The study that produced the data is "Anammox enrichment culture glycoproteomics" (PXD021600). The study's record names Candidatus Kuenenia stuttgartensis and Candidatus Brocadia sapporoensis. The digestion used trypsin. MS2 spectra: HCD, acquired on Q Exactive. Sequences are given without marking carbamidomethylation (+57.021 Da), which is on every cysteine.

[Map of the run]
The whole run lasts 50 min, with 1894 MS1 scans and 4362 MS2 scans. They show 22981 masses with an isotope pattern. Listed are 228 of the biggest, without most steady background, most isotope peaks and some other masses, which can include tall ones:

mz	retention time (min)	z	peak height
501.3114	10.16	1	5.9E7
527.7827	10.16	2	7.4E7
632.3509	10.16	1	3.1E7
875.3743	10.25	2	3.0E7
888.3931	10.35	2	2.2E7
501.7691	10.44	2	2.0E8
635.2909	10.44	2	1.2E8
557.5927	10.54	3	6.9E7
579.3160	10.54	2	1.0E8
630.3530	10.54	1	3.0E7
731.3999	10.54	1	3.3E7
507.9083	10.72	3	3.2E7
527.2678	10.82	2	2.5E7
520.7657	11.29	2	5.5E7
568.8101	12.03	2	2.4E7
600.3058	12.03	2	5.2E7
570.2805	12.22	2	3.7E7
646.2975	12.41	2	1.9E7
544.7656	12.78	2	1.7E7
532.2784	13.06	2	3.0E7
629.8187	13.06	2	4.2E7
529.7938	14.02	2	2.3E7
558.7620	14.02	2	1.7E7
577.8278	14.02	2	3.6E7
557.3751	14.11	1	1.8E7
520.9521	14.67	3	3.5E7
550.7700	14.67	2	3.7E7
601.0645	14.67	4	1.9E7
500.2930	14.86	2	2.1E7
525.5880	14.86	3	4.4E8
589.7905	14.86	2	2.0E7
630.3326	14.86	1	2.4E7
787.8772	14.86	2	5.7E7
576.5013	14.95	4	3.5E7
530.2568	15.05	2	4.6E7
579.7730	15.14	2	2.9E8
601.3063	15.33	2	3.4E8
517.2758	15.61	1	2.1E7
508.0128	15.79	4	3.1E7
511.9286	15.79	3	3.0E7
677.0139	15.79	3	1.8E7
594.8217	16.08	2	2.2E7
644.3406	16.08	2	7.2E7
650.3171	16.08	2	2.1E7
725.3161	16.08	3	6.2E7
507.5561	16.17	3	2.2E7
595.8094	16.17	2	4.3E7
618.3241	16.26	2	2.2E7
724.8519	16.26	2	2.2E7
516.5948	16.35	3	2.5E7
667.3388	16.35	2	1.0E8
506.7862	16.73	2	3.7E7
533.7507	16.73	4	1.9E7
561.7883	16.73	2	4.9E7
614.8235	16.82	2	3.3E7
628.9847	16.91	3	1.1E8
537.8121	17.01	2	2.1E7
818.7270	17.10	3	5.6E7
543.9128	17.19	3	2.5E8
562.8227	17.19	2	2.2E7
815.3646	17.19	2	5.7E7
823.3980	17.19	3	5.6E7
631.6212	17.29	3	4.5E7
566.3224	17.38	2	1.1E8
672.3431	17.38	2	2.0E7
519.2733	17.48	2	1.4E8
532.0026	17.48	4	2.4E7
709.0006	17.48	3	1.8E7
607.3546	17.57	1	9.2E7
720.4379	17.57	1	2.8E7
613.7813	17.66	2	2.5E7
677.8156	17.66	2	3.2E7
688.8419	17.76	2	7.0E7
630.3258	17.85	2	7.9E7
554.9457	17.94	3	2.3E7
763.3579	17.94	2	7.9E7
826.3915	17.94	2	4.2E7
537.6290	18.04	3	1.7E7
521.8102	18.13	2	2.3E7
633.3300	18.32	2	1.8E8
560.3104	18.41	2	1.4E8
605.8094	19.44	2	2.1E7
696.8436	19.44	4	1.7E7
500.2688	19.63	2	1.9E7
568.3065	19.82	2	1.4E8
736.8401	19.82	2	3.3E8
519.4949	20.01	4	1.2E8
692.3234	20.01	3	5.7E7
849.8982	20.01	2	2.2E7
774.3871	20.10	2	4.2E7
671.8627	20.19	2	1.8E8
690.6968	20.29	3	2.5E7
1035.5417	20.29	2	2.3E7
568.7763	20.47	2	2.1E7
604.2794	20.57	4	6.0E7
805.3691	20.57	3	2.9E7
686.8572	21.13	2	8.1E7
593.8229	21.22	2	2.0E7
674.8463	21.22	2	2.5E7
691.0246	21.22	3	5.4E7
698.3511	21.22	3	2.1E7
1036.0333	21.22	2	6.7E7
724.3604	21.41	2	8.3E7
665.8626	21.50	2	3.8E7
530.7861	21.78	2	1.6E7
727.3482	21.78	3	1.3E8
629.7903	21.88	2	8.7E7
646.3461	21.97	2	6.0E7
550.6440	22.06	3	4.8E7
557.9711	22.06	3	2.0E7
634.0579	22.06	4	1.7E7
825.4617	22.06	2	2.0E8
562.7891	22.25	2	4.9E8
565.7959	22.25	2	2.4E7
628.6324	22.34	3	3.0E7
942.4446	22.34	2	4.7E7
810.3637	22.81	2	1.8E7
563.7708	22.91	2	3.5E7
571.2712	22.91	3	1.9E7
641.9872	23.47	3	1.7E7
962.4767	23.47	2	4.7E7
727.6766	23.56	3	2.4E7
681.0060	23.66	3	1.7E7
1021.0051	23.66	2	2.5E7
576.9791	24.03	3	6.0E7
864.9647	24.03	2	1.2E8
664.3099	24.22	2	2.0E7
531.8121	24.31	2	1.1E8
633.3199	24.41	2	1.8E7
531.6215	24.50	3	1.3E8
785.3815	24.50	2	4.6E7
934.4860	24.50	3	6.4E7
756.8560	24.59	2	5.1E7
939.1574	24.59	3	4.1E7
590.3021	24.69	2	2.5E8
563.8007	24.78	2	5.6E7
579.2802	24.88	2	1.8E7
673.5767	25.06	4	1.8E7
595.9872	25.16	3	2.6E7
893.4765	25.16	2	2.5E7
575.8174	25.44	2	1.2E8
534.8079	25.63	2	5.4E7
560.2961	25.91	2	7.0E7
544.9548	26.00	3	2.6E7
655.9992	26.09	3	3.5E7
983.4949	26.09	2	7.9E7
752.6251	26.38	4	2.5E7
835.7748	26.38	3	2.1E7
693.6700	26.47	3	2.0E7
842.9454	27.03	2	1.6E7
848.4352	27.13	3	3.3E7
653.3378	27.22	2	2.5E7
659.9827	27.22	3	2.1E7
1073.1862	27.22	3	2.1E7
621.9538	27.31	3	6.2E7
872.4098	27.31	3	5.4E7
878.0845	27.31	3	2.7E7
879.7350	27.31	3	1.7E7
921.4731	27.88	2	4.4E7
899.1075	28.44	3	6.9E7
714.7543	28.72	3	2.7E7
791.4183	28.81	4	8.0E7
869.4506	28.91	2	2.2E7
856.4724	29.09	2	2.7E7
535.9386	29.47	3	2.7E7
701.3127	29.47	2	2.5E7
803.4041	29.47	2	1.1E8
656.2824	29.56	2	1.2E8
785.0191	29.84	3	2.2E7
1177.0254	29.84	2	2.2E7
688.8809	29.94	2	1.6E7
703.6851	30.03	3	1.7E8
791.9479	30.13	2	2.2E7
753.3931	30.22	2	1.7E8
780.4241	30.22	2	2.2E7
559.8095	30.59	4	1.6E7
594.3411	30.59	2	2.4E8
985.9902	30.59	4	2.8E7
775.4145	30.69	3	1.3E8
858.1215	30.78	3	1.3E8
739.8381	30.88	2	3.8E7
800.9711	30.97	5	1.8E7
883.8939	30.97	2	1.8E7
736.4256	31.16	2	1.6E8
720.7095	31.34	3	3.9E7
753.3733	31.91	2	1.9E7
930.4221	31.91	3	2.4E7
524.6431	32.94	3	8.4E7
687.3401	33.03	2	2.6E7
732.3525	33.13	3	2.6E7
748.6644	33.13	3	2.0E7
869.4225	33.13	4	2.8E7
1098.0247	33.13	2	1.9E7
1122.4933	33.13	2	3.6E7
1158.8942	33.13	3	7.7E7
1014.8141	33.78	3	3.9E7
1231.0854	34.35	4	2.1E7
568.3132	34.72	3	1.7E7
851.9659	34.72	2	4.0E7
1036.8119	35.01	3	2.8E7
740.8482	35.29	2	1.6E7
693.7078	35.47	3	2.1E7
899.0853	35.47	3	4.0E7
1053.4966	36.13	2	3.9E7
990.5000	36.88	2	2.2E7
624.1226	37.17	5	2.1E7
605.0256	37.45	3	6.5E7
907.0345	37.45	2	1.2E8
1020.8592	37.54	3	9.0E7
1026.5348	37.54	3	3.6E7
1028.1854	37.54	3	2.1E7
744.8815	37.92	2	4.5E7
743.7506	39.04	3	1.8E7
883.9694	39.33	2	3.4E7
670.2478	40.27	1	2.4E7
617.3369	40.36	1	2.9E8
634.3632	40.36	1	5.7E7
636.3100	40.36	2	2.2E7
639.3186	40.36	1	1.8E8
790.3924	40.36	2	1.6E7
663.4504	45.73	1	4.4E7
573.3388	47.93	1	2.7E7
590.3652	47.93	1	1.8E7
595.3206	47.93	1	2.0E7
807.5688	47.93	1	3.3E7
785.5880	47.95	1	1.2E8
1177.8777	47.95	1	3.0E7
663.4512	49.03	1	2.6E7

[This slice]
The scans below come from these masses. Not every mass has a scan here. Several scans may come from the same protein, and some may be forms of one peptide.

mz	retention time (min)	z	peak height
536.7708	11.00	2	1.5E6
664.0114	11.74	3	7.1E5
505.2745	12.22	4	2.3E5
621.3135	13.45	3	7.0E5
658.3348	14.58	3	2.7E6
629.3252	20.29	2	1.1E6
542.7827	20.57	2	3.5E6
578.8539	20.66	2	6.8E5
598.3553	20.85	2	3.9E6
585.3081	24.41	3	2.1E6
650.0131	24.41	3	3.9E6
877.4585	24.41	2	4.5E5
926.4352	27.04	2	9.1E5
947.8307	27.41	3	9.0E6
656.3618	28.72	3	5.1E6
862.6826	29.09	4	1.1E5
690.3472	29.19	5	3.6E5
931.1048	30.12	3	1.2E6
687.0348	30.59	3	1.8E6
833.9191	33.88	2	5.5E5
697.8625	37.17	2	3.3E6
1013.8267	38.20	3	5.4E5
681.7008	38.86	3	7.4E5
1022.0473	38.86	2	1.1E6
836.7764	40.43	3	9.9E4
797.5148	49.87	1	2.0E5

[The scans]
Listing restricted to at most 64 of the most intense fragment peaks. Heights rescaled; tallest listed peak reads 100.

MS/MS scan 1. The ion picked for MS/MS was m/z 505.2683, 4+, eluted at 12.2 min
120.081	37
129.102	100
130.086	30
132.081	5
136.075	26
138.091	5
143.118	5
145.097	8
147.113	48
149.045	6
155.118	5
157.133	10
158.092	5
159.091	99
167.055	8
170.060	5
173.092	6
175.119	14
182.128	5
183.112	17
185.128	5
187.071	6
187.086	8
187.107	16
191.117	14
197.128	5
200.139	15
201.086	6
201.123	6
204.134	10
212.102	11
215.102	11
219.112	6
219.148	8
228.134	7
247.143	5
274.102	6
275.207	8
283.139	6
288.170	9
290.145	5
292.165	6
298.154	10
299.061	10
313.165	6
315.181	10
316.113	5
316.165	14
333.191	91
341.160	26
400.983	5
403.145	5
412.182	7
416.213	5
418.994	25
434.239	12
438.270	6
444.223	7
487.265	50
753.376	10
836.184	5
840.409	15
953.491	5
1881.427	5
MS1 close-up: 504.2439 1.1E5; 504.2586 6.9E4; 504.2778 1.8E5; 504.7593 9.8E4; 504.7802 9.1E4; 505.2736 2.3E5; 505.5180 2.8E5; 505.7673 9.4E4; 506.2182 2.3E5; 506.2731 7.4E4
Fragment ions:
147.113  y1 +K
275.207  y2 +K
438.270  y3 +Y
753.376  y6 +GEE
840.409  y7 +S
953.491  y8 +L
228.134  b2 +QV
129.102  y1-H2O
130.086  y1-NH3
200.139  a2
136.075  Imm-Y
First choice: QVAKPNAEVQLSGEEYKK
Probability correct: 90%
Runners-up: -
Protein: Strongly similar to cd1 nitrite reductase NirS (nirS, Q1Q4F5, Kuenenia stuttgartiensis)

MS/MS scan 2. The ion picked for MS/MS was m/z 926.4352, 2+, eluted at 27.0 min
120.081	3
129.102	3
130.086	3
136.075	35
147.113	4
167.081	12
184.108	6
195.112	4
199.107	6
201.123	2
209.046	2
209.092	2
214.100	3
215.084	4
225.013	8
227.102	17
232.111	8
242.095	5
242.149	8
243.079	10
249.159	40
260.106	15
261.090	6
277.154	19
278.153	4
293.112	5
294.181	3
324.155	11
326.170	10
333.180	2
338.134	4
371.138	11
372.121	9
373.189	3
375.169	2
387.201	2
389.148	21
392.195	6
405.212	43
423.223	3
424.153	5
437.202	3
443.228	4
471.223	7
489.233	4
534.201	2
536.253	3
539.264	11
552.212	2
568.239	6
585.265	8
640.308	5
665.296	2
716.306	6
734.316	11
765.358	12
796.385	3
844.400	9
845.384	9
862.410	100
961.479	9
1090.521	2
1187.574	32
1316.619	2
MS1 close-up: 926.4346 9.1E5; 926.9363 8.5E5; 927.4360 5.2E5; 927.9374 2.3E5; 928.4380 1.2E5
Fragment ions:
147.113  y1 +K
278.153  y2 +M
392.195  y3 +N
539.264  y4 +F
765.358  y6 +PE
862.410  y7 +P
961.479  y8 +V
1090.521  y9 +E
1187.574  y10 +P
1316.619  y11 +E
277.154  b2 +YI
405.212  b3 +Q
536.253  b4 +M
665.296  b5 +E
129.102  y1-H2O
130.086  y1-NH3
375.169  y3-NH3
844.400  y7-H2O
845.384  y7-NH3
387.201  b3-H2O
249.159  a2
195.112  int(PP)
199.107  int(EP-CO)
209.092  int(EP-H2O)
227.102  int(EP)
232.111  int(QM-CO)
242.149  int(IQ)
243.079  int(ME-H2O)
260.106  int(QM)
261.090  int(ME)
294.181  int(VPP)
324.155  int(PPE)
326.170  int(PEV)
371.138  int(QME-H2O)
373.189  int(IQM)
389.148  int(QME)
423.223  int(PEVP)
471.223  int(PPEF)
585.265  int(PPEFN)
716.306  int(PPEFNM)
120.081  Imm-F
136.075  Imm-Y
First choice: YIQMEPEVPPEFNMK
Probability correct: 99%
Runners-up: -
Protein: Strongly similar to cd1 nitrite reductase NirS (nirS, Q1Q4F5, Kuenenia stuttgartiensis)

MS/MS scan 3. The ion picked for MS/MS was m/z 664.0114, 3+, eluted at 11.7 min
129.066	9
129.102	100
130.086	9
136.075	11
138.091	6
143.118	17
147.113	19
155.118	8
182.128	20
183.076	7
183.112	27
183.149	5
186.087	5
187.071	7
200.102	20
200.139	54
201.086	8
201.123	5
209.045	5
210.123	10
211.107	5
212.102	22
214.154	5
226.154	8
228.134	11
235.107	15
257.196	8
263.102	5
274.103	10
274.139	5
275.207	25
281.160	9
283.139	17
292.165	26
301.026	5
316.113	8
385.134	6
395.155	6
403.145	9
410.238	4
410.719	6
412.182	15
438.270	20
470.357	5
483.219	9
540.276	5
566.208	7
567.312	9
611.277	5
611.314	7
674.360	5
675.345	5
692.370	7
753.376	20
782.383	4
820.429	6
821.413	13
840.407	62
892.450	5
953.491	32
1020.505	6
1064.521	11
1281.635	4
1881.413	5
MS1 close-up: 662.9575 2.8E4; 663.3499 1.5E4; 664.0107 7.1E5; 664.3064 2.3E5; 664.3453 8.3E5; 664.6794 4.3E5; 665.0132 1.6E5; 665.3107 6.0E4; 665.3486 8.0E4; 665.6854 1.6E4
Fragment ions:
147.113  y1 +K
275.207  y2 +K
438.270  y3 +Y
567.312  y4 +E
753.376  y6 +GE
840.407  y7 +S
953.491  y8 +L
1281.635  y11 +EAQ
782.383  y14 2+ +PNA
228.134  b2 +QV
129.102  y1-H2O
130.086  y1-NH3
257.196  y2-H2O
1064.521  y9-NH3
210.123  b2-H2O
211.107  b2-NH3
281.160  b3-H2O
410.238  b4-NH3
692.370  b7-NH3
820.429  b8-H2O
821.413  b8-NH3
410.719  b8-H2O 2+
892.450  b9-NH3
1020.505  b10-NH3
200.139  a2
183.076  int(AE-H2O)
183.112  int(LS-H2O)
186.087  int(NA)
187.071  int(GE)
200.102  int(AQ)
201.086  int(AE)
201.123  int(LS)
212.102  int(PN)
226.154  int(KP)
274.103  int(SGE)
283.139  int(PNA)
292.165  int(YK)
316.113  int(GEE)
403.145  int(SGEE)
412.182  int(PNAE)
483.219  int(PNAEA)
611.277  int(PNAEAQ)
136.075  Imm-Y
First choice: QVAKPNAEAQLSGEEYKK
Probability correct: 99%
Runners-up: -
Protein: Strongly similar to cd1 nitrite reductase NirS (nirS, Q1Q4F5, Kuenenia stuttgartiensis)

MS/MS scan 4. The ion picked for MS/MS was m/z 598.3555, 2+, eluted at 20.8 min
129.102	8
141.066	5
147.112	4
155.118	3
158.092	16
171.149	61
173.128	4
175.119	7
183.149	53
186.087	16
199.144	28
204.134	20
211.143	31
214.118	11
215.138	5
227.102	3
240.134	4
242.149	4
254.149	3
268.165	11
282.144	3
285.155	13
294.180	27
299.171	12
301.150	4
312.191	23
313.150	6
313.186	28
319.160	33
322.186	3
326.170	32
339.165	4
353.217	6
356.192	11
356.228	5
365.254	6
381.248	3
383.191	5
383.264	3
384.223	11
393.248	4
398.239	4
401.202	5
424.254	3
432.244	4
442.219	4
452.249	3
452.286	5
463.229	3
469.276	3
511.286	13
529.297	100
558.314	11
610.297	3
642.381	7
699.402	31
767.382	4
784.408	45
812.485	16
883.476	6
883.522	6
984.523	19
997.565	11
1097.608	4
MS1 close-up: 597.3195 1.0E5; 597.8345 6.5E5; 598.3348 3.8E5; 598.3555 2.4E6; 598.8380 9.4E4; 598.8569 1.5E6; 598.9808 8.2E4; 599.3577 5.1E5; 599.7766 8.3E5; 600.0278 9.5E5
Fragment ions:
147.112  y1 +K
204.134  y2 +G
319.160  y3 +D
432.244  y4 +I
529.297  y5 +P
642.381  y6 +L
699.402  y7 +G
812.485  y8 +L
883.522  y9 +A
997.565  y10 +N
199.144  b2 +VV
313.186  b3 +N
384.223  b4 +A
129.102  y1-H2O
301.150  y3-H2O
511.286  y5-H2O
171.149  a2
356.228  a4
158.092  int(NA-CO)
183.149  int(LP-CO)
186.087  int(NA)
211.143  int(LP)
214.118  int(VN)
242.149  int(ALG)
268.165  int(GLP)
285.155  int(VNA)
299.171  int(NAL)
326.170  int(PID)
356.192  int(NALG)
381.248  int(LGLP)
383.191  int(PIDG)
398.239  int(VNAL)
First choice: VVNALGLPIDGK
Probability correct: 99%
Runners-up: -
Protein: ATP synthase subunit alpha (atpA, Q1Q3H2, Kuenenia stuttgartiensis)

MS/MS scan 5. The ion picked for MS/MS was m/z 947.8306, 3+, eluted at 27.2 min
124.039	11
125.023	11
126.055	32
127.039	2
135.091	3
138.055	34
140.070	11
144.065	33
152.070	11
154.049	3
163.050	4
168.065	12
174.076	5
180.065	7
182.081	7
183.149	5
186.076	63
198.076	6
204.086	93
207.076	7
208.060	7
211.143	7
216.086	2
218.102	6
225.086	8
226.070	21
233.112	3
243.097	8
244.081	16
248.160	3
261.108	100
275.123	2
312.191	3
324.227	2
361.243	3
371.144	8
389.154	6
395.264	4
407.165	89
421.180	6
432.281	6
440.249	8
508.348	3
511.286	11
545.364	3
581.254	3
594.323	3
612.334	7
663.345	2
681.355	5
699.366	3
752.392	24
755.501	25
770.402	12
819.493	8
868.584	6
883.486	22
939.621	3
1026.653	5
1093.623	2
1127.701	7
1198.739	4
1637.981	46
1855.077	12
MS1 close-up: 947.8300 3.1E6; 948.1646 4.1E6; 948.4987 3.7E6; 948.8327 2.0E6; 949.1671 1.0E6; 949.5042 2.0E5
Fragment ions:
248.160  y2 +TK
361.243  y3 +L
612.334  y10 2+
First choice: EVLISPYAFGAVNEKEQYITIDLTK
Probability correct: 60%
Runners-up: -
Protein: PRC-barrel domain protein (KsCSTR_04220, Q1PXQ6, Kuenenia stuttgartiensis), if the peptide is right

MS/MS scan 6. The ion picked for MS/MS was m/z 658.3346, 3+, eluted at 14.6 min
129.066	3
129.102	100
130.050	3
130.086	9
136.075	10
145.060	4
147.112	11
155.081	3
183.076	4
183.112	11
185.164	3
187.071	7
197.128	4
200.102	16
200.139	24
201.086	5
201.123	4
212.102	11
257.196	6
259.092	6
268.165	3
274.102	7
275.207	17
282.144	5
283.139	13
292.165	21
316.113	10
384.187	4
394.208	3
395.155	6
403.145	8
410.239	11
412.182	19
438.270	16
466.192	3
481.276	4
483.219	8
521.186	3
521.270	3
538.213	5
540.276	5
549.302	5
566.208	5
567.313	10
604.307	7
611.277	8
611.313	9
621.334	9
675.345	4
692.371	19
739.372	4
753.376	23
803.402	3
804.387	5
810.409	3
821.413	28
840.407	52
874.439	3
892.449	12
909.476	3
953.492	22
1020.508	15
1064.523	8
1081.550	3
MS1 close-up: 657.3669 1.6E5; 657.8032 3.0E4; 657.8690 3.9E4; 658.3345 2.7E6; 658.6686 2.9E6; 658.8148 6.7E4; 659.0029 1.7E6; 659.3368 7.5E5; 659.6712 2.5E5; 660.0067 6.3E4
Relative to scan 3, the neutral mass is about 17.03 Da lighter. Shared peaks include scan 3's y1, y2, y3, y4, y6, y7 and y8.
Fragment ions:
147.112  y1 +K
275.207  y2 +K
438.270  y3 +Y
567.313  y4 +E
753.376  y6 +GE
840.407  y7 +S
953.492  y8 +L
1081.550  y9 +Q
282.144  b3 +[-17.0265]-QVA
410.239  b4 +K
621.334  b6 +PN
692.371  b7 +A
821.413  b8 +E
892.449  b9 +A
1020.508  b10 +Q
129.102  y1-H2O
130.086  y1-NH3
257.196  y2-H2O
549.302  y4-H2O
1064.523  y9-NH3
604.307  b6-NH3
675.345  b7-NH3
803.402  b8-H2O
804.387  b8-NH3
874.439  b9-H2O
183.112  a2
145.060  int(SG)
183.076  int(AE-H2O)
187.071  int(GE)
200.102  int(AQ)
200.139  int(AK)
201.086  int(AE)
201.123  int(LS)
212.102  int(PN)
259.092  int(EE)
274.102  int(SGE)
283.139  int(PNA)
292.165  int(YK)
316.113  int(GEE)
403.145  int(SGEE)
412.182  int(PNAE)
483.219  int(PNAEA)
611.277  int(PNAEAQ)
136.075  Imm-Y
First choice: [-17.0265]-QVAKPNAEAQLSGEEYKK
Probability correct: 99%
Runners-up: -
Protein: Strongly similar to cd1 nitrite reductase NirS (nirS, Q1Q4F5, Kuenenia stuttgartiensis)

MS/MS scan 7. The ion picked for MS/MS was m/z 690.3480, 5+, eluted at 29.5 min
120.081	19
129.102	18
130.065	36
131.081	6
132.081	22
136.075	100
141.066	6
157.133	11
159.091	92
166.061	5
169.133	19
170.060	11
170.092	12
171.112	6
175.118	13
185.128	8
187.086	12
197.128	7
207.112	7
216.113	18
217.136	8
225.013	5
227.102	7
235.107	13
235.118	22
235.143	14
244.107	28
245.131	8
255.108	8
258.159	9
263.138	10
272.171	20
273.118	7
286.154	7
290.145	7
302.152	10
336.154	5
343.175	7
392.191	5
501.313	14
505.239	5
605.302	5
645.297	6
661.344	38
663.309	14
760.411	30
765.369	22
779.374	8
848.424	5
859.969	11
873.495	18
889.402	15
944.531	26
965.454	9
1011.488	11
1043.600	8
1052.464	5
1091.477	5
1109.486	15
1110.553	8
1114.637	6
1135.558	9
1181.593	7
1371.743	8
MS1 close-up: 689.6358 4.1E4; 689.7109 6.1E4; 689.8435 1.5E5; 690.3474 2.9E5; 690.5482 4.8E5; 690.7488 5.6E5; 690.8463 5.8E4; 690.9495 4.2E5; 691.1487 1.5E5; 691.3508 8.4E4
Fragment ions:
175.118  y1 +R
272.171  y2 +P
501.313  y4 +TK
661.344  y5 +C
760.411  y6 +V
873.495  y7 +L
944.531  y8 +A
1043.600  y9 +V
1114.637  y10 +A
1371.743  y13 +GEA
859.969  y16 2+ +PHL
273.118  b3 +GTN
663.309  b6 +FKD
889.402  b8 +PE
1052.464  b9 +Y
1109.486  b10 +G
141.066  b2-H2O
255.108  b3-H2O
645.297  b6-H2O
1091.477  b10-H2O
131.081  a2
157.133  int(AL-CO)
171.112  int(LG)
185.128  int(AL)
207.112  int(YA-CO)
216.113  int(GW-CO)
227.102  int(PE)
235.107  int(YA)
235.118  int(PH)
235.143  int(VY-CO)
244.107  int(GW)
258.159  int(WV-CO)
263.138  int(VY)
286.154  int(WV)
336.154  int(YAT)
343.175  int(GWV)
505.239  int(NFKD)
605.302  int(PHLGEA)
120.081  Imm-F
136.075  Imm-Y
159.091  Imm-W
First choice: GTNFKDPEYGWVYATPHLGEAAVALVCTKPR
Probability correct: 99%
Runners-up: -
Protein: Strongly similar to cd1 nitrite reductase NirS (nirS, Q1Q4F5, Kuenenia stuttgartiensis)

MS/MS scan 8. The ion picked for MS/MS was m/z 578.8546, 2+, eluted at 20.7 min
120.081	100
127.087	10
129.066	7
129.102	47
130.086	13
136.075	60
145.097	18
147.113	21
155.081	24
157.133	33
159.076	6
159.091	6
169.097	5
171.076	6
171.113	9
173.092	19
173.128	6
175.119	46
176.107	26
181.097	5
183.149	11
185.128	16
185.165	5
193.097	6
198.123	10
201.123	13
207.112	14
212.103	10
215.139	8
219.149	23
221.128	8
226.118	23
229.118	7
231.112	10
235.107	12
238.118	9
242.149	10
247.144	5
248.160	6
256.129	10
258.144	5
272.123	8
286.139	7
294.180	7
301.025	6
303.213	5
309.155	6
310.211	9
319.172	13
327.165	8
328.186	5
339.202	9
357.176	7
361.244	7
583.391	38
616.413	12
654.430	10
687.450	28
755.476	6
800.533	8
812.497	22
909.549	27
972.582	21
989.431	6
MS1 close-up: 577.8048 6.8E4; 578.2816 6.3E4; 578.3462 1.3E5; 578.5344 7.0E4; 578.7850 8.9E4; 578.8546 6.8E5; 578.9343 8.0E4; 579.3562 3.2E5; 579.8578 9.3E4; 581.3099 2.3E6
Fragment ions:
175.119  y1 +R
303.213  y2 +K
616.413  y5 +SII
687.450  y6 +A
800.533  y7 +I
972.582  y9 +GD
185.128  b2 +AL
242.149  b3 +G
357.176  b4 +D
157.133  a2
First choice: ALGDIASIIKR
Probability correct: 99%
Runners-up: -
Protein: ATP synthase subunit alpha (atpA, Q1Q3H2, Kuenenia stuttgartiensis)

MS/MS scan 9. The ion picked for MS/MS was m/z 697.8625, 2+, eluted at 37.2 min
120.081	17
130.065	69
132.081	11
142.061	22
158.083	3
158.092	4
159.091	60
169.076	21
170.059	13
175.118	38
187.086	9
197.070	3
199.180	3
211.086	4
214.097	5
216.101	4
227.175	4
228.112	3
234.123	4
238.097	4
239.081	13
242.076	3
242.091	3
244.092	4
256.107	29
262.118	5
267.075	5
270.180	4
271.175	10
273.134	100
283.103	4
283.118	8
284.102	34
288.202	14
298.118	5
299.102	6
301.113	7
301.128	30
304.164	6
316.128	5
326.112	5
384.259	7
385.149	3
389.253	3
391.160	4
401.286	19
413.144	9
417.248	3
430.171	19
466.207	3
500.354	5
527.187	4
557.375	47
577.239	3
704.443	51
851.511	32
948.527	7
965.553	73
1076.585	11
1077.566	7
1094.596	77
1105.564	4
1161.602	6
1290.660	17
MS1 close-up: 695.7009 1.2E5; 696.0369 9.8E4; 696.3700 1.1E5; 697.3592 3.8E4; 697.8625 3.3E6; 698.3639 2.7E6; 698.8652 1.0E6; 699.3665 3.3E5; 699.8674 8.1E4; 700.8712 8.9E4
Fragment ions:
175.118  y1 +R
288.202  y2 +L
401.286  y3 +I
500.354  y4 +V
557.375  y5 +G
704.443  y6 +F
851.511  y7 +F
965.553  y8 +N
1094.596  y9 +E
301.128  b2 +NW
430.171  b3 +E
158.092  y1-NH3
271.175  y2-NH3
384.259  y3-NH3
948.527  y8-NH3
1076.585  y9-H2O
1077.566  y9-NH3
283.118  b2-H2O
284.102  b2-NH3
413.144  b3-NH3
527.187  b4-NH3
273.134  a2
199.180  int(IL-CO)
227.175  int(IL)
234.123  int(NF-CO)
244.092  int(EN)
262.118  int(NF)
270.180  int(GVI)
298.118  int(WE-H2O)
304.164  int(FGV)
316.128  int(WE)
391.160  int(ENF)
417.248  int(FGVI)
466.207  int(NFFG)
577.239  int(WENF)
120.081  Imm-F
159.091  Imm-W
First choice: NWENFFGVILR
Probability correct: 99%
Runners-up: -
Protein: Strongly similar to cd1 nitrite reductase NirS (nirS, Q1Q4F5, Kuenenia stuttgartiensis)

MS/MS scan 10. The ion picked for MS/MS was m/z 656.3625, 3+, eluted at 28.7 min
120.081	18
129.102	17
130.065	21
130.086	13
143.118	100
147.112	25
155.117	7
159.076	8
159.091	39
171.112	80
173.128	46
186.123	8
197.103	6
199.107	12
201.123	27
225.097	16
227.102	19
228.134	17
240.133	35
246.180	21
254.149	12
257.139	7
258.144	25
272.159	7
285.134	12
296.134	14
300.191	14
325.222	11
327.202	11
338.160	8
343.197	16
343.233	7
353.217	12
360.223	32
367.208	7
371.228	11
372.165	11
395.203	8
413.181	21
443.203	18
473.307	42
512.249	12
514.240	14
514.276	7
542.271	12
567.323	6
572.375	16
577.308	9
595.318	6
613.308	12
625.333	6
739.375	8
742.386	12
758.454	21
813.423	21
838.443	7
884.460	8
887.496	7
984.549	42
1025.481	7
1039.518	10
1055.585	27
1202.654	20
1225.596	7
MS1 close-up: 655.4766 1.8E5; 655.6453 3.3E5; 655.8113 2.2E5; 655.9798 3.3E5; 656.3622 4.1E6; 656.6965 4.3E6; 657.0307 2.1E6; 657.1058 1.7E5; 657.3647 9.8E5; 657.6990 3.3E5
Fragment ions:
147.112  y1 +K
246.180  y2 +V
360.223  y3 +N
473.307  y4 +L
572.375  y5 +V
758.454  y6 +W
887.496  y7 +E
984.549  y8 +P
1055.585  y9 +A
1202.654  y10 +F
171.112  b2 +VA
258.144  b3 +S
371.228  b4 +I
129.102  y1-H2O
130.086  y1-NH3
343.197  y3-NH3
240.133  b3-H2O
353.217  b4-H2O
143.118  a2
343.233  a4
159.076  int(AS)
173.128  int(SI-CO)
197.103  int(SH-CO)
199.107  int(PE-CO)
201.123  int(SI)
225.097  int(SH)
227.102  int(PE)
228.134  int(LN)
254.149  int(ASI-H2O)
257.139  int(HF-CO)
272.159  int(ASI)
285.134  int(HF)
296.134  int(ASH)
300.191  int(SIV)
327.202  int(VLN)
372.165  int(SHF)
395.203  int(VASH)
413.181  int(PEW)
443.203  int(ASHF)
512.249  int(PEWV)
625.333  int(PEWVL)
739.375  int(PEWVLN)
120.081  Imm-F
159.091  Imm-W
First choice: VASIVASHFAPEWVLNVK
Probability correct: 99%
Runners-up: -
Protein: Strongly similar to cd1 nitrite reductase NirS (nirS, Q1Q4F5, Kuenenia stuttgartiensis)

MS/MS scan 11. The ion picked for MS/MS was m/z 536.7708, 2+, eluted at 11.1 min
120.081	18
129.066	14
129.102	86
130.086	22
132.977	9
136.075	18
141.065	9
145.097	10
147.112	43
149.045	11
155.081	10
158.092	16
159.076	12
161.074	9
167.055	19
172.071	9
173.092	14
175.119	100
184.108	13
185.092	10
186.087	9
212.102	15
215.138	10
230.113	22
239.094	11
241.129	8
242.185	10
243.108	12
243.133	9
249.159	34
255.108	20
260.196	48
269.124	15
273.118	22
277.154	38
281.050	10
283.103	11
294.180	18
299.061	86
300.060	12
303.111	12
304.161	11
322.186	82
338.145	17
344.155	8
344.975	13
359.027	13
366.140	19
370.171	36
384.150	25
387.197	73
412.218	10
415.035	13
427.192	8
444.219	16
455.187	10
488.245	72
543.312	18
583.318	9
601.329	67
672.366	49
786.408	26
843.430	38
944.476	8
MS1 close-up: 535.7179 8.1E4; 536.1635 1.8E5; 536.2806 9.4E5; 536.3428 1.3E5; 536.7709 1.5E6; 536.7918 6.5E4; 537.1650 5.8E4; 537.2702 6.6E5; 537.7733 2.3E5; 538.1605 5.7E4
Fragment ions:
175.119  y1 +R
387.197  y3 +PD
488.245  y4 +T
601.329  y5 +L
672.366  y6 +A
786.408  y7 +N
843.430  y8 +G
944.476  y9 +T
129.066  b2 +GA
230.113  b3 +T
158.092  y1-NH3
273.118  y2-NH3
370.171  y3-NH3
583.318  y5-H2O
212.102  b3-H2O
269.124  b4-H2O
384.150  b5-NH3
455.187  b6-NH3
141.065  int(TG-H2O)
145.097  int(AT-CO)
155.081  int(AT-H2O)
159.076  int(TG)
172.071  int(GN)
173.092  int(AT)
186.087  int(NA)
215.138  int(LT)
243.108  int(GNA)
344.155  int(ATGN)
First choice: GATGNALTPDR
Probability correct: 99%
Runners-up: -
Protein: Strongly similar to cd1 nitrite reductase NirS (nirS, Q1Q4F5, Kuenenia stuttgartiensis)

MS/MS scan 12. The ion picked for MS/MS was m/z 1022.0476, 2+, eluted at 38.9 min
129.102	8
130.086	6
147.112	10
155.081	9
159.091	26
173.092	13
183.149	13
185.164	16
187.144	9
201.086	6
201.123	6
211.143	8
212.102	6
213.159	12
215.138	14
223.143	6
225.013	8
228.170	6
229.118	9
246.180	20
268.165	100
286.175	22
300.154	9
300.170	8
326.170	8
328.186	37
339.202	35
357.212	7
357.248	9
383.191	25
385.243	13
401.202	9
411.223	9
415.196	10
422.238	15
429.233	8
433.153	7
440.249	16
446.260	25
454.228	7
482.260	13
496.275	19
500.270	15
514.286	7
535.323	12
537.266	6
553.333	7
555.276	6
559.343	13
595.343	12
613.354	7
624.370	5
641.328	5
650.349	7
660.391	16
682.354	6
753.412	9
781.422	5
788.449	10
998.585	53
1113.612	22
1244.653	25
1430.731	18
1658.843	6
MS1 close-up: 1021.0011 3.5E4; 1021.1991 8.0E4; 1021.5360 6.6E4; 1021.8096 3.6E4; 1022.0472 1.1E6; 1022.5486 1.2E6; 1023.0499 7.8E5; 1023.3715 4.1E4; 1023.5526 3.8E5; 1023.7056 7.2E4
Fragment ions:
147.112  y1 +K
246.180  y2 +V
446.260  y4 +AE
559.343  y5 +I
660.391  y6 +T
788.449  y7 +Q
998.585  y9 +PI
1113.612  y10 +D
1244.653  y11 +M
1430.731  y12 +W
1658.843  y14 +DL
173.092  b2 +AT
286.175  b3 +L
385.243  b4 +V
500.270  b5 +D
613.354  b6 +L
129.102  y1-H2O
130.086  y1-NH3
228.170  y2-H2O
357.212  y3-H2O
429.233  y4-NH3
155.081  b2-H2O
268.165  b3-H2O
482.260  b5-H2O
595.343  b6-H2O
781.422  b7-H2O
357.248  a4
183.149  int(PI-CO)
185.164  int(LV-CO)
187.144  int(TL-CO)
201.086  int(AE)
201.123  int(DL-CO)
211.143  int(PI)
213.159  int(LV)
215.138  int(TL)
229.118  int(DL)
300.154  int(AEV)
300.170  int(LW)
326.170  int(DPI)
328.186  int(LVD)
339.202  int(PIQ)
415.196  int(DLW)
433.153  int(WMD)
440.249  int(PIQT)
454.228  int(DPIQ)
553.333  int(PIQTI)
624.370  int(PIQTIA)
159.091  Imm-W
First choice: ATLVDLWMDPIQTIAEVK
Probability correct: 99%
Runners-up: -
Protein: Strongly similar to cd1 nitrite reductase NirS (nirS, Q1Q4F5, Kuenenia stuttgartiensis)

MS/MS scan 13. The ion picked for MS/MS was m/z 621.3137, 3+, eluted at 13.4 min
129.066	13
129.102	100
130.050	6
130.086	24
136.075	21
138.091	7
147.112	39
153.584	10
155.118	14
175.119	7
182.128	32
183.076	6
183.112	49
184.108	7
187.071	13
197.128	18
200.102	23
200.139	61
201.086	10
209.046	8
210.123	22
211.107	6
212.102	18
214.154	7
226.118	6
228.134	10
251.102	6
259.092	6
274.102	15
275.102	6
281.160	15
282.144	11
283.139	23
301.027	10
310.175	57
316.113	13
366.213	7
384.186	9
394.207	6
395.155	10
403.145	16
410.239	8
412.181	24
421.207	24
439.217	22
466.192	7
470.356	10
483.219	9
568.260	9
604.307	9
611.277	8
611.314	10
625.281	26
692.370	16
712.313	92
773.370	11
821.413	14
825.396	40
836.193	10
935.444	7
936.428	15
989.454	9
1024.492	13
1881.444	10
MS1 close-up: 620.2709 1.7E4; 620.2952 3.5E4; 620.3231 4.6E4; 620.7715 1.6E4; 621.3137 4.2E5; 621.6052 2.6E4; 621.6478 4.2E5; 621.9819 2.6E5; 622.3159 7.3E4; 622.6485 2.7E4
Relative to scan 3, this peptide measures about 128.09 Da lighter. Shared peaks include scan 3's b2 and y1. Shifted by that mass: that scan's y3 to 310.175 (y2 here), y4 to 439.217 (y3 here), y6 to 625.281 (y5 here), y7 to 712.313 (y6 here), y8 to 825.396 (y7 here).
Fragment ions:
147.112  y1 +K
310.175  y2 +Y
439.217  y3 +E
568.260  y4 +E
625.281  y5 +G
712.313  y6 +S
825.396  y7 +L
1024.492  y9 +AQ
228.134  b2 +QV
129.102  y1-H2O
130.086  y1-NH3
421.207  y3-H2O
935.444  y8-H2O
936.428  y8-NH3
210.123  b2-H2O
211.107  b2-NH3
281.160  b3-H2O
282.144  b3-NH3
410.239  b4-NH3
692.370  b7-NH3
821.413  b8-NH3
200.139  a2
183.076  int(AE-H2O)
184.108  int(PN-CO)
187.071  int(GE)
200.102  int(AQ)
201.086  int(AE)
212.102  int(PN)
259.092  int(EE)
274.102  int(SGE)
283.139  int(PNA)
316.113  int(GEE)
403.145  int(SGEE)
412.181  int(PNAE)
483.219  int(PNAEA)
611.277  int(PNAEAQ)
136.075  Imm-Y
First choice: QVAKPNAEAQLSGEEYK
Probability correct: 99%
Runners-up: -
Protein: Strongly similar to cd1 nitrite reductase NirS (nirS, Q1Q4F5, Kuenenia stuttgartiensis)

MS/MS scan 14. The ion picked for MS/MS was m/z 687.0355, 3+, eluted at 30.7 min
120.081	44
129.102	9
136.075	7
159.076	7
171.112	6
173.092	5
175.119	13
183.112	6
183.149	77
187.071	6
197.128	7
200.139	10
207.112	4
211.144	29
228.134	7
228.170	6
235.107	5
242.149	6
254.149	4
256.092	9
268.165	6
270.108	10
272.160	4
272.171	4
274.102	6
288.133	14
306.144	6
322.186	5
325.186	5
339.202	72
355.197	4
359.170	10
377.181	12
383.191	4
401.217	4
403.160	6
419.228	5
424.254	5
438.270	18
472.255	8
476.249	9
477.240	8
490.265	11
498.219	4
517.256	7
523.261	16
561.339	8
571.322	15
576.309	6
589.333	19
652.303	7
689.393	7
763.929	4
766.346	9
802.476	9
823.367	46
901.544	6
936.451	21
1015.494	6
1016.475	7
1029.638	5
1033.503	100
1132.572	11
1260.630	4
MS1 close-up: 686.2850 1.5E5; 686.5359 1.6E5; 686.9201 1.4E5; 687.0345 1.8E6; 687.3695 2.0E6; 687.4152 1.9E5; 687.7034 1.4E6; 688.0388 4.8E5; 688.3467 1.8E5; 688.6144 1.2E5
Fragment ions:
175.119  y1 +R
322.186  y2 +F
523.261  y4 +SN
652.303  y5 +E
766.346  y6 +N
823.367  y7 +G
936.451  y8 +I
1033.503  y9 +P
517.256  y9 2+
1132.572  y10 +V
1260.630  y11 +Q
171.112  b2 +LG
419.228  b4 +FT
490.265  b5 +A
589.333  b6 +V
1015.494  y9-H2O
1016.475  y9-NH3
401.217  b4-H2O
472.255  b5-H2O
571.322  b6-H2O
561.339  a6
173.092  int(TA)
183.149  int(PI-CO)
197.128  int(VP)
200.139  int(QV-CO)
211.144  int(PI)
228.134  int(QV)
242.149  int(IQ)
254.149  int(TAV-H2O)
268.165  int(AVP)
272.160  int(TAV)
288.133  int(GFT-H2O)
306.144  int(GFT)
325.186  int(QVP)
339.202  int(PIQ)
377.181  int(GFTA)
438.270  int(VPIQ)
120.081  Imm-F
First choice: LGFTAVPIQVPIGNESNFR
Probability correct: 98%
Runners-up: -
Protein: Elongation factor G (fusA, Q1Q141, Kuenenia stuttgartiensis)

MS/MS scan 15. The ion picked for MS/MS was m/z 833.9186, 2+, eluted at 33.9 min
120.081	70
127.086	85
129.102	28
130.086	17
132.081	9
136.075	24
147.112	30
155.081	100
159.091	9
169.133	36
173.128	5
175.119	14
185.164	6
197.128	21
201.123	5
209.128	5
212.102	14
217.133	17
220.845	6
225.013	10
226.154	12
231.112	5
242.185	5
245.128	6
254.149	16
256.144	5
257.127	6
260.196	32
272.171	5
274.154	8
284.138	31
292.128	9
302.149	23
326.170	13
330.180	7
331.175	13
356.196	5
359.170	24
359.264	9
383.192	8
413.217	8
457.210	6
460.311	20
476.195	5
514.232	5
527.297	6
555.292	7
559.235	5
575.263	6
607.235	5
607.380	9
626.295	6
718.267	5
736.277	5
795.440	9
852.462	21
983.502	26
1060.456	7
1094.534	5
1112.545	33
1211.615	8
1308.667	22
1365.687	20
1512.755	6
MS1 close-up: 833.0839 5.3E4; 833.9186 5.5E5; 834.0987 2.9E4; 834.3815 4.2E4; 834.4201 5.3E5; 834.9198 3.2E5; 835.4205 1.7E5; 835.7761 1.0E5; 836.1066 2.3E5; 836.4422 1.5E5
Fragment ions:
147.112  y1 +K
260.196  y2 +L
359.264  y3 +V
460.311  y4 +T
607.380  y5 +F
795.440  y7 +GM
852.462  y8 +G
983.502  y9 +M
1112.545  y10 +E
1211.615  y11 +V
1308.667  y12 +P
1365.687  y13 +G
1512.755  y14 +F
155.081  b2 +GP
302.149  b3 +F
359.170  b4 +G
555.292  b6 +PV
1060.456  b11
129.102  y1-H2O
130.086  y1-NH3
242.185  y2-H2O
1094.534  y10-H2O
284.138  b3-H2O
127.086  a2
274.154  a3
331.175  a4
527.297  a6
169.133  int(PV-CO)
173.128  int(TV-CO)
197.128  int(PV)
201.123  int(TV)
217.133  int(PF-CO)
245.128  int(PF)
254.149  int(GPV)
326.170  int(PVE)
383.192  int(GPVE)
457.210  int(PVEM)
514.232  int(PVEMG)
120.081  Imm-F
First choice: GPFGPVEMGGMFTVLK
Probability correct: 99%
Runners-up: -
Protein: Putative multicopper oxidase sufI (sufI, Q1Q4W7, Kuenenia stuttgartiensis)

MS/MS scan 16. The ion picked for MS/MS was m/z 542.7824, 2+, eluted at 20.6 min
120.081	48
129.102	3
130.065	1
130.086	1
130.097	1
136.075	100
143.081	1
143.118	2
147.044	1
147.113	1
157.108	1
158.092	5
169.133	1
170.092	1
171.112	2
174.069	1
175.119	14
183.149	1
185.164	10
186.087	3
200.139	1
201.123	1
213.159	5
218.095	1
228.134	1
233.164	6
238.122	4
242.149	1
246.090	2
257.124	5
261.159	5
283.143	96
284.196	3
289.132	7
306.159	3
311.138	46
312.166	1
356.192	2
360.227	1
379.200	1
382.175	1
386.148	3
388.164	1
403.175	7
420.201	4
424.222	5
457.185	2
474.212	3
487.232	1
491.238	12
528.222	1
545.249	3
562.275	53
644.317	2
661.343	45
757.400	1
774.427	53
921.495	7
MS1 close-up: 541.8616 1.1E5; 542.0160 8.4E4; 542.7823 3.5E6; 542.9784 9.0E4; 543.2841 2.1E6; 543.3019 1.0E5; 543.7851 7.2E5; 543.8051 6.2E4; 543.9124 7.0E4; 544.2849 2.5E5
Fragment ions:
175.119  y1 +R
306.159  y2 +M
420.201  y3 +N
491.238  y4 +A
562.275  y5 +A
661.343  y6 +V
774.427  y7 +L
921.495  y8 +F
311.138  b2 +YF
424.222  b3 +L
157.108  y1-H2O
158.092  y1-NH3
289.132  y2-NH3
403.175  y3-NH3
474.212  y4-NH3
545.249  y5-NH3
644.317  y6-NH3
757.400  y7-NH3
379.200  y7-NH3 2+
283.143  a2
143.081  int(AA)
143.118  int(VA-CO)
171.112  int(VA)
185.164  int(LV-CO)
186.087  int(AN)
213.159  int(LV)
218.095  int(NM-CO)
233.164  int(FL-CO)
242.149  int(VAA)
246.090  int(NM)
257.124  int(AAN)
261.159  int(FL)
284.196  int(LVA)
356.192  int(VAAN)
360.227  int(FLV)
388.164  int(AANM)
120.081  Imm-F
136.075  Imm-Y
First choice: YFLVAANMR
Probability correct: 99%
Runners-up: -
Protein: Strongly similar to cd1 nitrite reductase NirS (nirS, Q1Q4F5, Kuenenia stuttgartiensis)

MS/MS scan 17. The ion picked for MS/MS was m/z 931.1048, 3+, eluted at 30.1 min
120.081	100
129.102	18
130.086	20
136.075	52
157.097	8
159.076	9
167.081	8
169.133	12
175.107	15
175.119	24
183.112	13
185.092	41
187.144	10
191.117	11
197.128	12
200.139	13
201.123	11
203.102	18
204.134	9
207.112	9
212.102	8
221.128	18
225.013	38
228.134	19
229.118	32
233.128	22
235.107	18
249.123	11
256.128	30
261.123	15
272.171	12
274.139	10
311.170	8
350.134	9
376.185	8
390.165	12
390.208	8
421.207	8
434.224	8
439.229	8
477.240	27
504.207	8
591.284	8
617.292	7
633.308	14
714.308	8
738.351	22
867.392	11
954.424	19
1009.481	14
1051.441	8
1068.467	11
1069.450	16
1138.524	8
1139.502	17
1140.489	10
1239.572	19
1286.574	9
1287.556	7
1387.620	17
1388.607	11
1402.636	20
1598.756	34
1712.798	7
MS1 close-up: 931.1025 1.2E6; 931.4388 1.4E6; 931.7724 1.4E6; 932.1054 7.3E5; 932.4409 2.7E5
Fragment ions:
175.119  y1 +R
439.229  y3 +YT
633.308  y5 +GH
1009.481  y8 +YNV
1138.524  y9 +E
1239.572  y10 +T
1402.636  y11 +Y
1598.756  y13 +PV
1712.798  y14 +N
229.118  b2 +ID
376.185  b3 +F
201.123  a2
311.170  int(NPV)
350.134  int(DFS)
390.165  int(PYE)
504.207  int(PYEN)
617.292  int(PYENL)
120.081  Imm-F
136.075  Imm-Y
First choice: IDFSPYENLNPVYTEYNVGHYTR
Probability correct: 99%
Runners-up: -
Protein: Putative first small heat shock protein (Hsp1, Q1Q6Q2, Kuenenia stuttgartiensis)

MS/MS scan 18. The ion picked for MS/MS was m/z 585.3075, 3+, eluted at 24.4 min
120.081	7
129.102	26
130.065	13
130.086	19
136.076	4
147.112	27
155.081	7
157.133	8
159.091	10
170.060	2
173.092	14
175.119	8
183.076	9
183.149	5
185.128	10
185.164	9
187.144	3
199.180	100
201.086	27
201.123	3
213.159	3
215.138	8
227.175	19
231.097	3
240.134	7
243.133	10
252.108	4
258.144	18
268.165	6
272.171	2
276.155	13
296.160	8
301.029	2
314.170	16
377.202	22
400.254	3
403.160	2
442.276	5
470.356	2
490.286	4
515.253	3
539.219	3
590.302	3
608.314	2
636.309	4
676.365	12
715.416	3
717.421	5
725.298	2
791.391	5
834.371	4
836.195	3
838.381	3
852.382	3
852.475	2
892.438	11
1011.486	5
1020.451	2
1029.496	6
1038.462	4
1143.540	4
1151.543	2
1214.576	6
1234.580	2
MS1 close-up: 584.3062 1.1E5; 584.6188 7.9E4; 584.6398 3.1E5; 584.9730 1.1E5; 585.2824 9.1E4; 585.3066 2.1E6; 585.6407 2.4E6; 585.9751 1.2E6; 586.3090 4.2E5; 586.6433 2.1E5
Fragment ions:
147.112  y1 +K
276.155  y2 +E
377.202  y3 +T
490.286  y4 +L
676.365  y5 +W
791.391  y6 +D
892.438  y7 +T
1029.496  y8 +H
515.253  y8 2+
1143.540  y9 +N
1214.576  y10 +A
227.175  b2 +LI
129.102  y1-H2O
130.086  y1-NH3
258.144  y2-H2O
1011.486  y8-H2O
199.180  a2
157.133  int(AL-CO)
173.092  int(EA-CO)
183.076  int(EA-H2O)
185.128  int(AL)
187.144  int(LT-CO)
201.086  int(EA)
215.138  int(LT)
231.097  int(TE)
243.133  int(IE)
252.108  int(NH)
296.160  int(IEA-H2O)
314.170  int(IEA)
403.160  int(TDW)
159.091  Imm-W
First choice: LIEALANHTDWLTEK
Probability correct: 99%
Runners-up: -
Protein: Elongation factor G (fusA, Q1Q141, Kuenenia stuttgartiensis)

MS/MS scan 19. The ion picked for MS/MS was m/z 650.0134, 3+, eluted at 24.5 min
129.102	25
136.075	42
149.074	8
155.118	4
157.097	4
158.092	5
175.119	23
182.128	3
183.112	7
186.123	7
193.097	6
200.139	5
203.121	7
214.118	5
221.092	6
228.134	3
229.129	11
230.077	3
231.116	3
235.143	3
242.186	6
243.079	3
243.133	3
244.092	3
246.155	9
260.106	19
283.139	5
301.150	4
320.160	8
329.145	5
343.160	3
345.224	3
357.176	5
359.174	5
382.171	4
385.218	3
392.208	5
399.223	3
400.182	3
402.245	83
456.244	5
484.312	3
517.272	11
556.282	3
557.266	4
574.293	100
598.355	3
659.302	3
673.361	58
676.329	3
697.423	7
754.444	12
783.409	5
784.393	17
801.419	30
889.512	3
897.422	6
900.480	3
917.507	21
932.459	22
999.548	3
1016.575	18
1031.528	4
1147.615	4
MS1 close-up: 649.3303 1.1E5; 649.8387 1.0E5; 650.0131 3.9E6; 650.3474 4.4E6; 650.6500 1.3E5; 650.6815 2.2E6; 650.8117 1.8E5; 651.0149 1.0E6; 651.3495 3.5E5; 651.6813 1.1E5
Fragment ions:
175.119  y1 +R
246.155  y2 +A
345.224  y3 +V
402.245  y4 +G
517.272  y5 +D
574.293  y6 +G
673.361  y7 +V
801.419  y8 +Q
932.459  y9 +M
1031.528  y10 +V
242.186  b2 +LK
484.312  b4 +LE
598.355  b5 +N
697.423  b6 +V
754.444  b7 +G
917.507  b8 +Y
1016.575  b9 +V
1147.615  b10 +M
158.092  y1-NH3
229.129  y2-NH3
385.218  y4-NH3
556.282  y6-H2O
557.266  y6-NH3
783.409  y8-H2O
784.393  y8-NH3
392.208  y8-H2O 2+
900.480  b8-NH3
999.548  b9-NH3
889.512  a8
129.102  int(VG-CO)
157.097  int(VG)
186.123  int(NV-CO)
193.097  int(GY-CO)
200.139  int(QV-CO)
203.121  int(VM-CO)
214.118  int(NV)
221.092  int(GY)
228.134  int(QV)
230.077  int(GDG)
231.116  int(VM)
243.133  int(LE)
244.092  int(EN)
260.106  int(MQ)
320.160  int(VGY)
329.145  int(VGDG)
343.160  int(ENV)
357.176  int(LEN)
359.174  int(VMQ)
400.182  int(ENVG)
456.244  int(LENV)
136.075  Imm-Y
First choice: LKLENVGYVMQVGDGVAR
Probability correct: 98%
Runners-up: -
Protein: ATP synthase subunit alpha (atpA, Q1Q3H2, Kuenenia stuttgartiensis)

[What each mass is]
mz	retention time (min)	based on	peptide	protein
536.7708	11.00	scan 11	GATGNALTPDR	nirS
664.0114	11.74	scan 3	QVAKPNAEAQLSGEEYKK	nirS
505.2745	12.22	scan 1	QVAKPNAEVQLSGEEYKK	nirS
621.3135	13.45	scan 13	QVAKPNAEAQLSGEEYK	nirS
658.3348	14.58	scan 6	[-17.0265]-QVAKPNAEAQLSGEEYKK	nirS
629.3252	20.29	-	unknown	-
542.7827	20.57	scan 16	YFLVAANMR	nirS
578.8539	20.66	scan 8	ALGDIASIIKR	atpA
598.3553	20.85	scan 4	VVNALGLPIDGK	atpA
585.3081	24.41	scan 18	LIEALANHTDWLTEK	fusA
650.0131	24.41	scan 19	LKLENVGYVMQVGDGVAR	atpA
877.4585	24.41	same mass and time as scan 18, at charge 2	LIEALANHTDWLTEK	fusA
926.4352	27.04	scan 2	YIQMEPEVPPEFNMK	nirS
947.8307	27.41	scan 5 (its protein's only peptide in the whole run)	EVLISPYAFGAVNEKEQYITIDLTK (uncertain)	PRC-barrel domain protein (Q1PXQ6), if the peptide is right (rests on one peptide)
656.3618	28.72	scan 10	VASIVASHFAPEWVLNVK	nirS
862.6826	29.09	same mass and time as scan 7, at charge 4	GTNFKDPEYGWVYATPHLGEAAVALVCTKPR	nirS
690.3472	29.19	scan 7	GTNFKDPEYGWVYATPHLGEAAVALVCTKPR	nirS
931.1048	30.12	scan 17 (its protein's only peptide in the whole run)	IDFSPYENLNPVYTEYNVGHYTR	Hsp1 (rests on one peptide)
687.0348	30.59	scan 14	LGFTAVPIQVPIGNESNFR	fusA
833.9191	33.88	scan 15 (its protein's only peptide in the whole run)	GPFGPVEMGGMFTVLK	sufI (rests on one peptide)
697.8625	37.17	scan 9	NWENFFGVILR	nirS
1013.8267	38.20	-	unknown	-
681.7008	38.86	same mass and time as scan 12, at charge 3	ATLVDLWMDPIQTIAEVK	nirS
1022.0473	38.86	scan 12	ATLVDLWMDPIQTIAEVK	nirS
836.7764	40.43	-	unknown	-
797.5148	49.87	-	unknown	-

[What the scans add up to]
- Scans 1, 2, 3, 6, 7, 9, 10, 11, 12, 13 and 16: 10 peptides of Strongly similar to cd1 nitrite reductase NirS (nirS, Q1Q4F5, Kuenenia stuttgartiensis). These scans cover residues 35-52, 103-120, 139-149, 191-205, 229-239, 285-302, 369-386, 424-432 and 460-490 of its 621 residues.
- Scans 4, 8 and 19: 3 peptides of ATP synthase subunit alpha (atpA, Q1Q3H2, Kuenenia stuttgartiensis). These scans cover residues 4-14, 23-40 and 107-118 of its 504 residues.
- Scans 14 and 18: 2 peptides of Elongation factor G (fusA, Q1Q141, Kuenenia stuttgartiensis). These scans cover residues 151-169 and 213-227 of its 685 residues.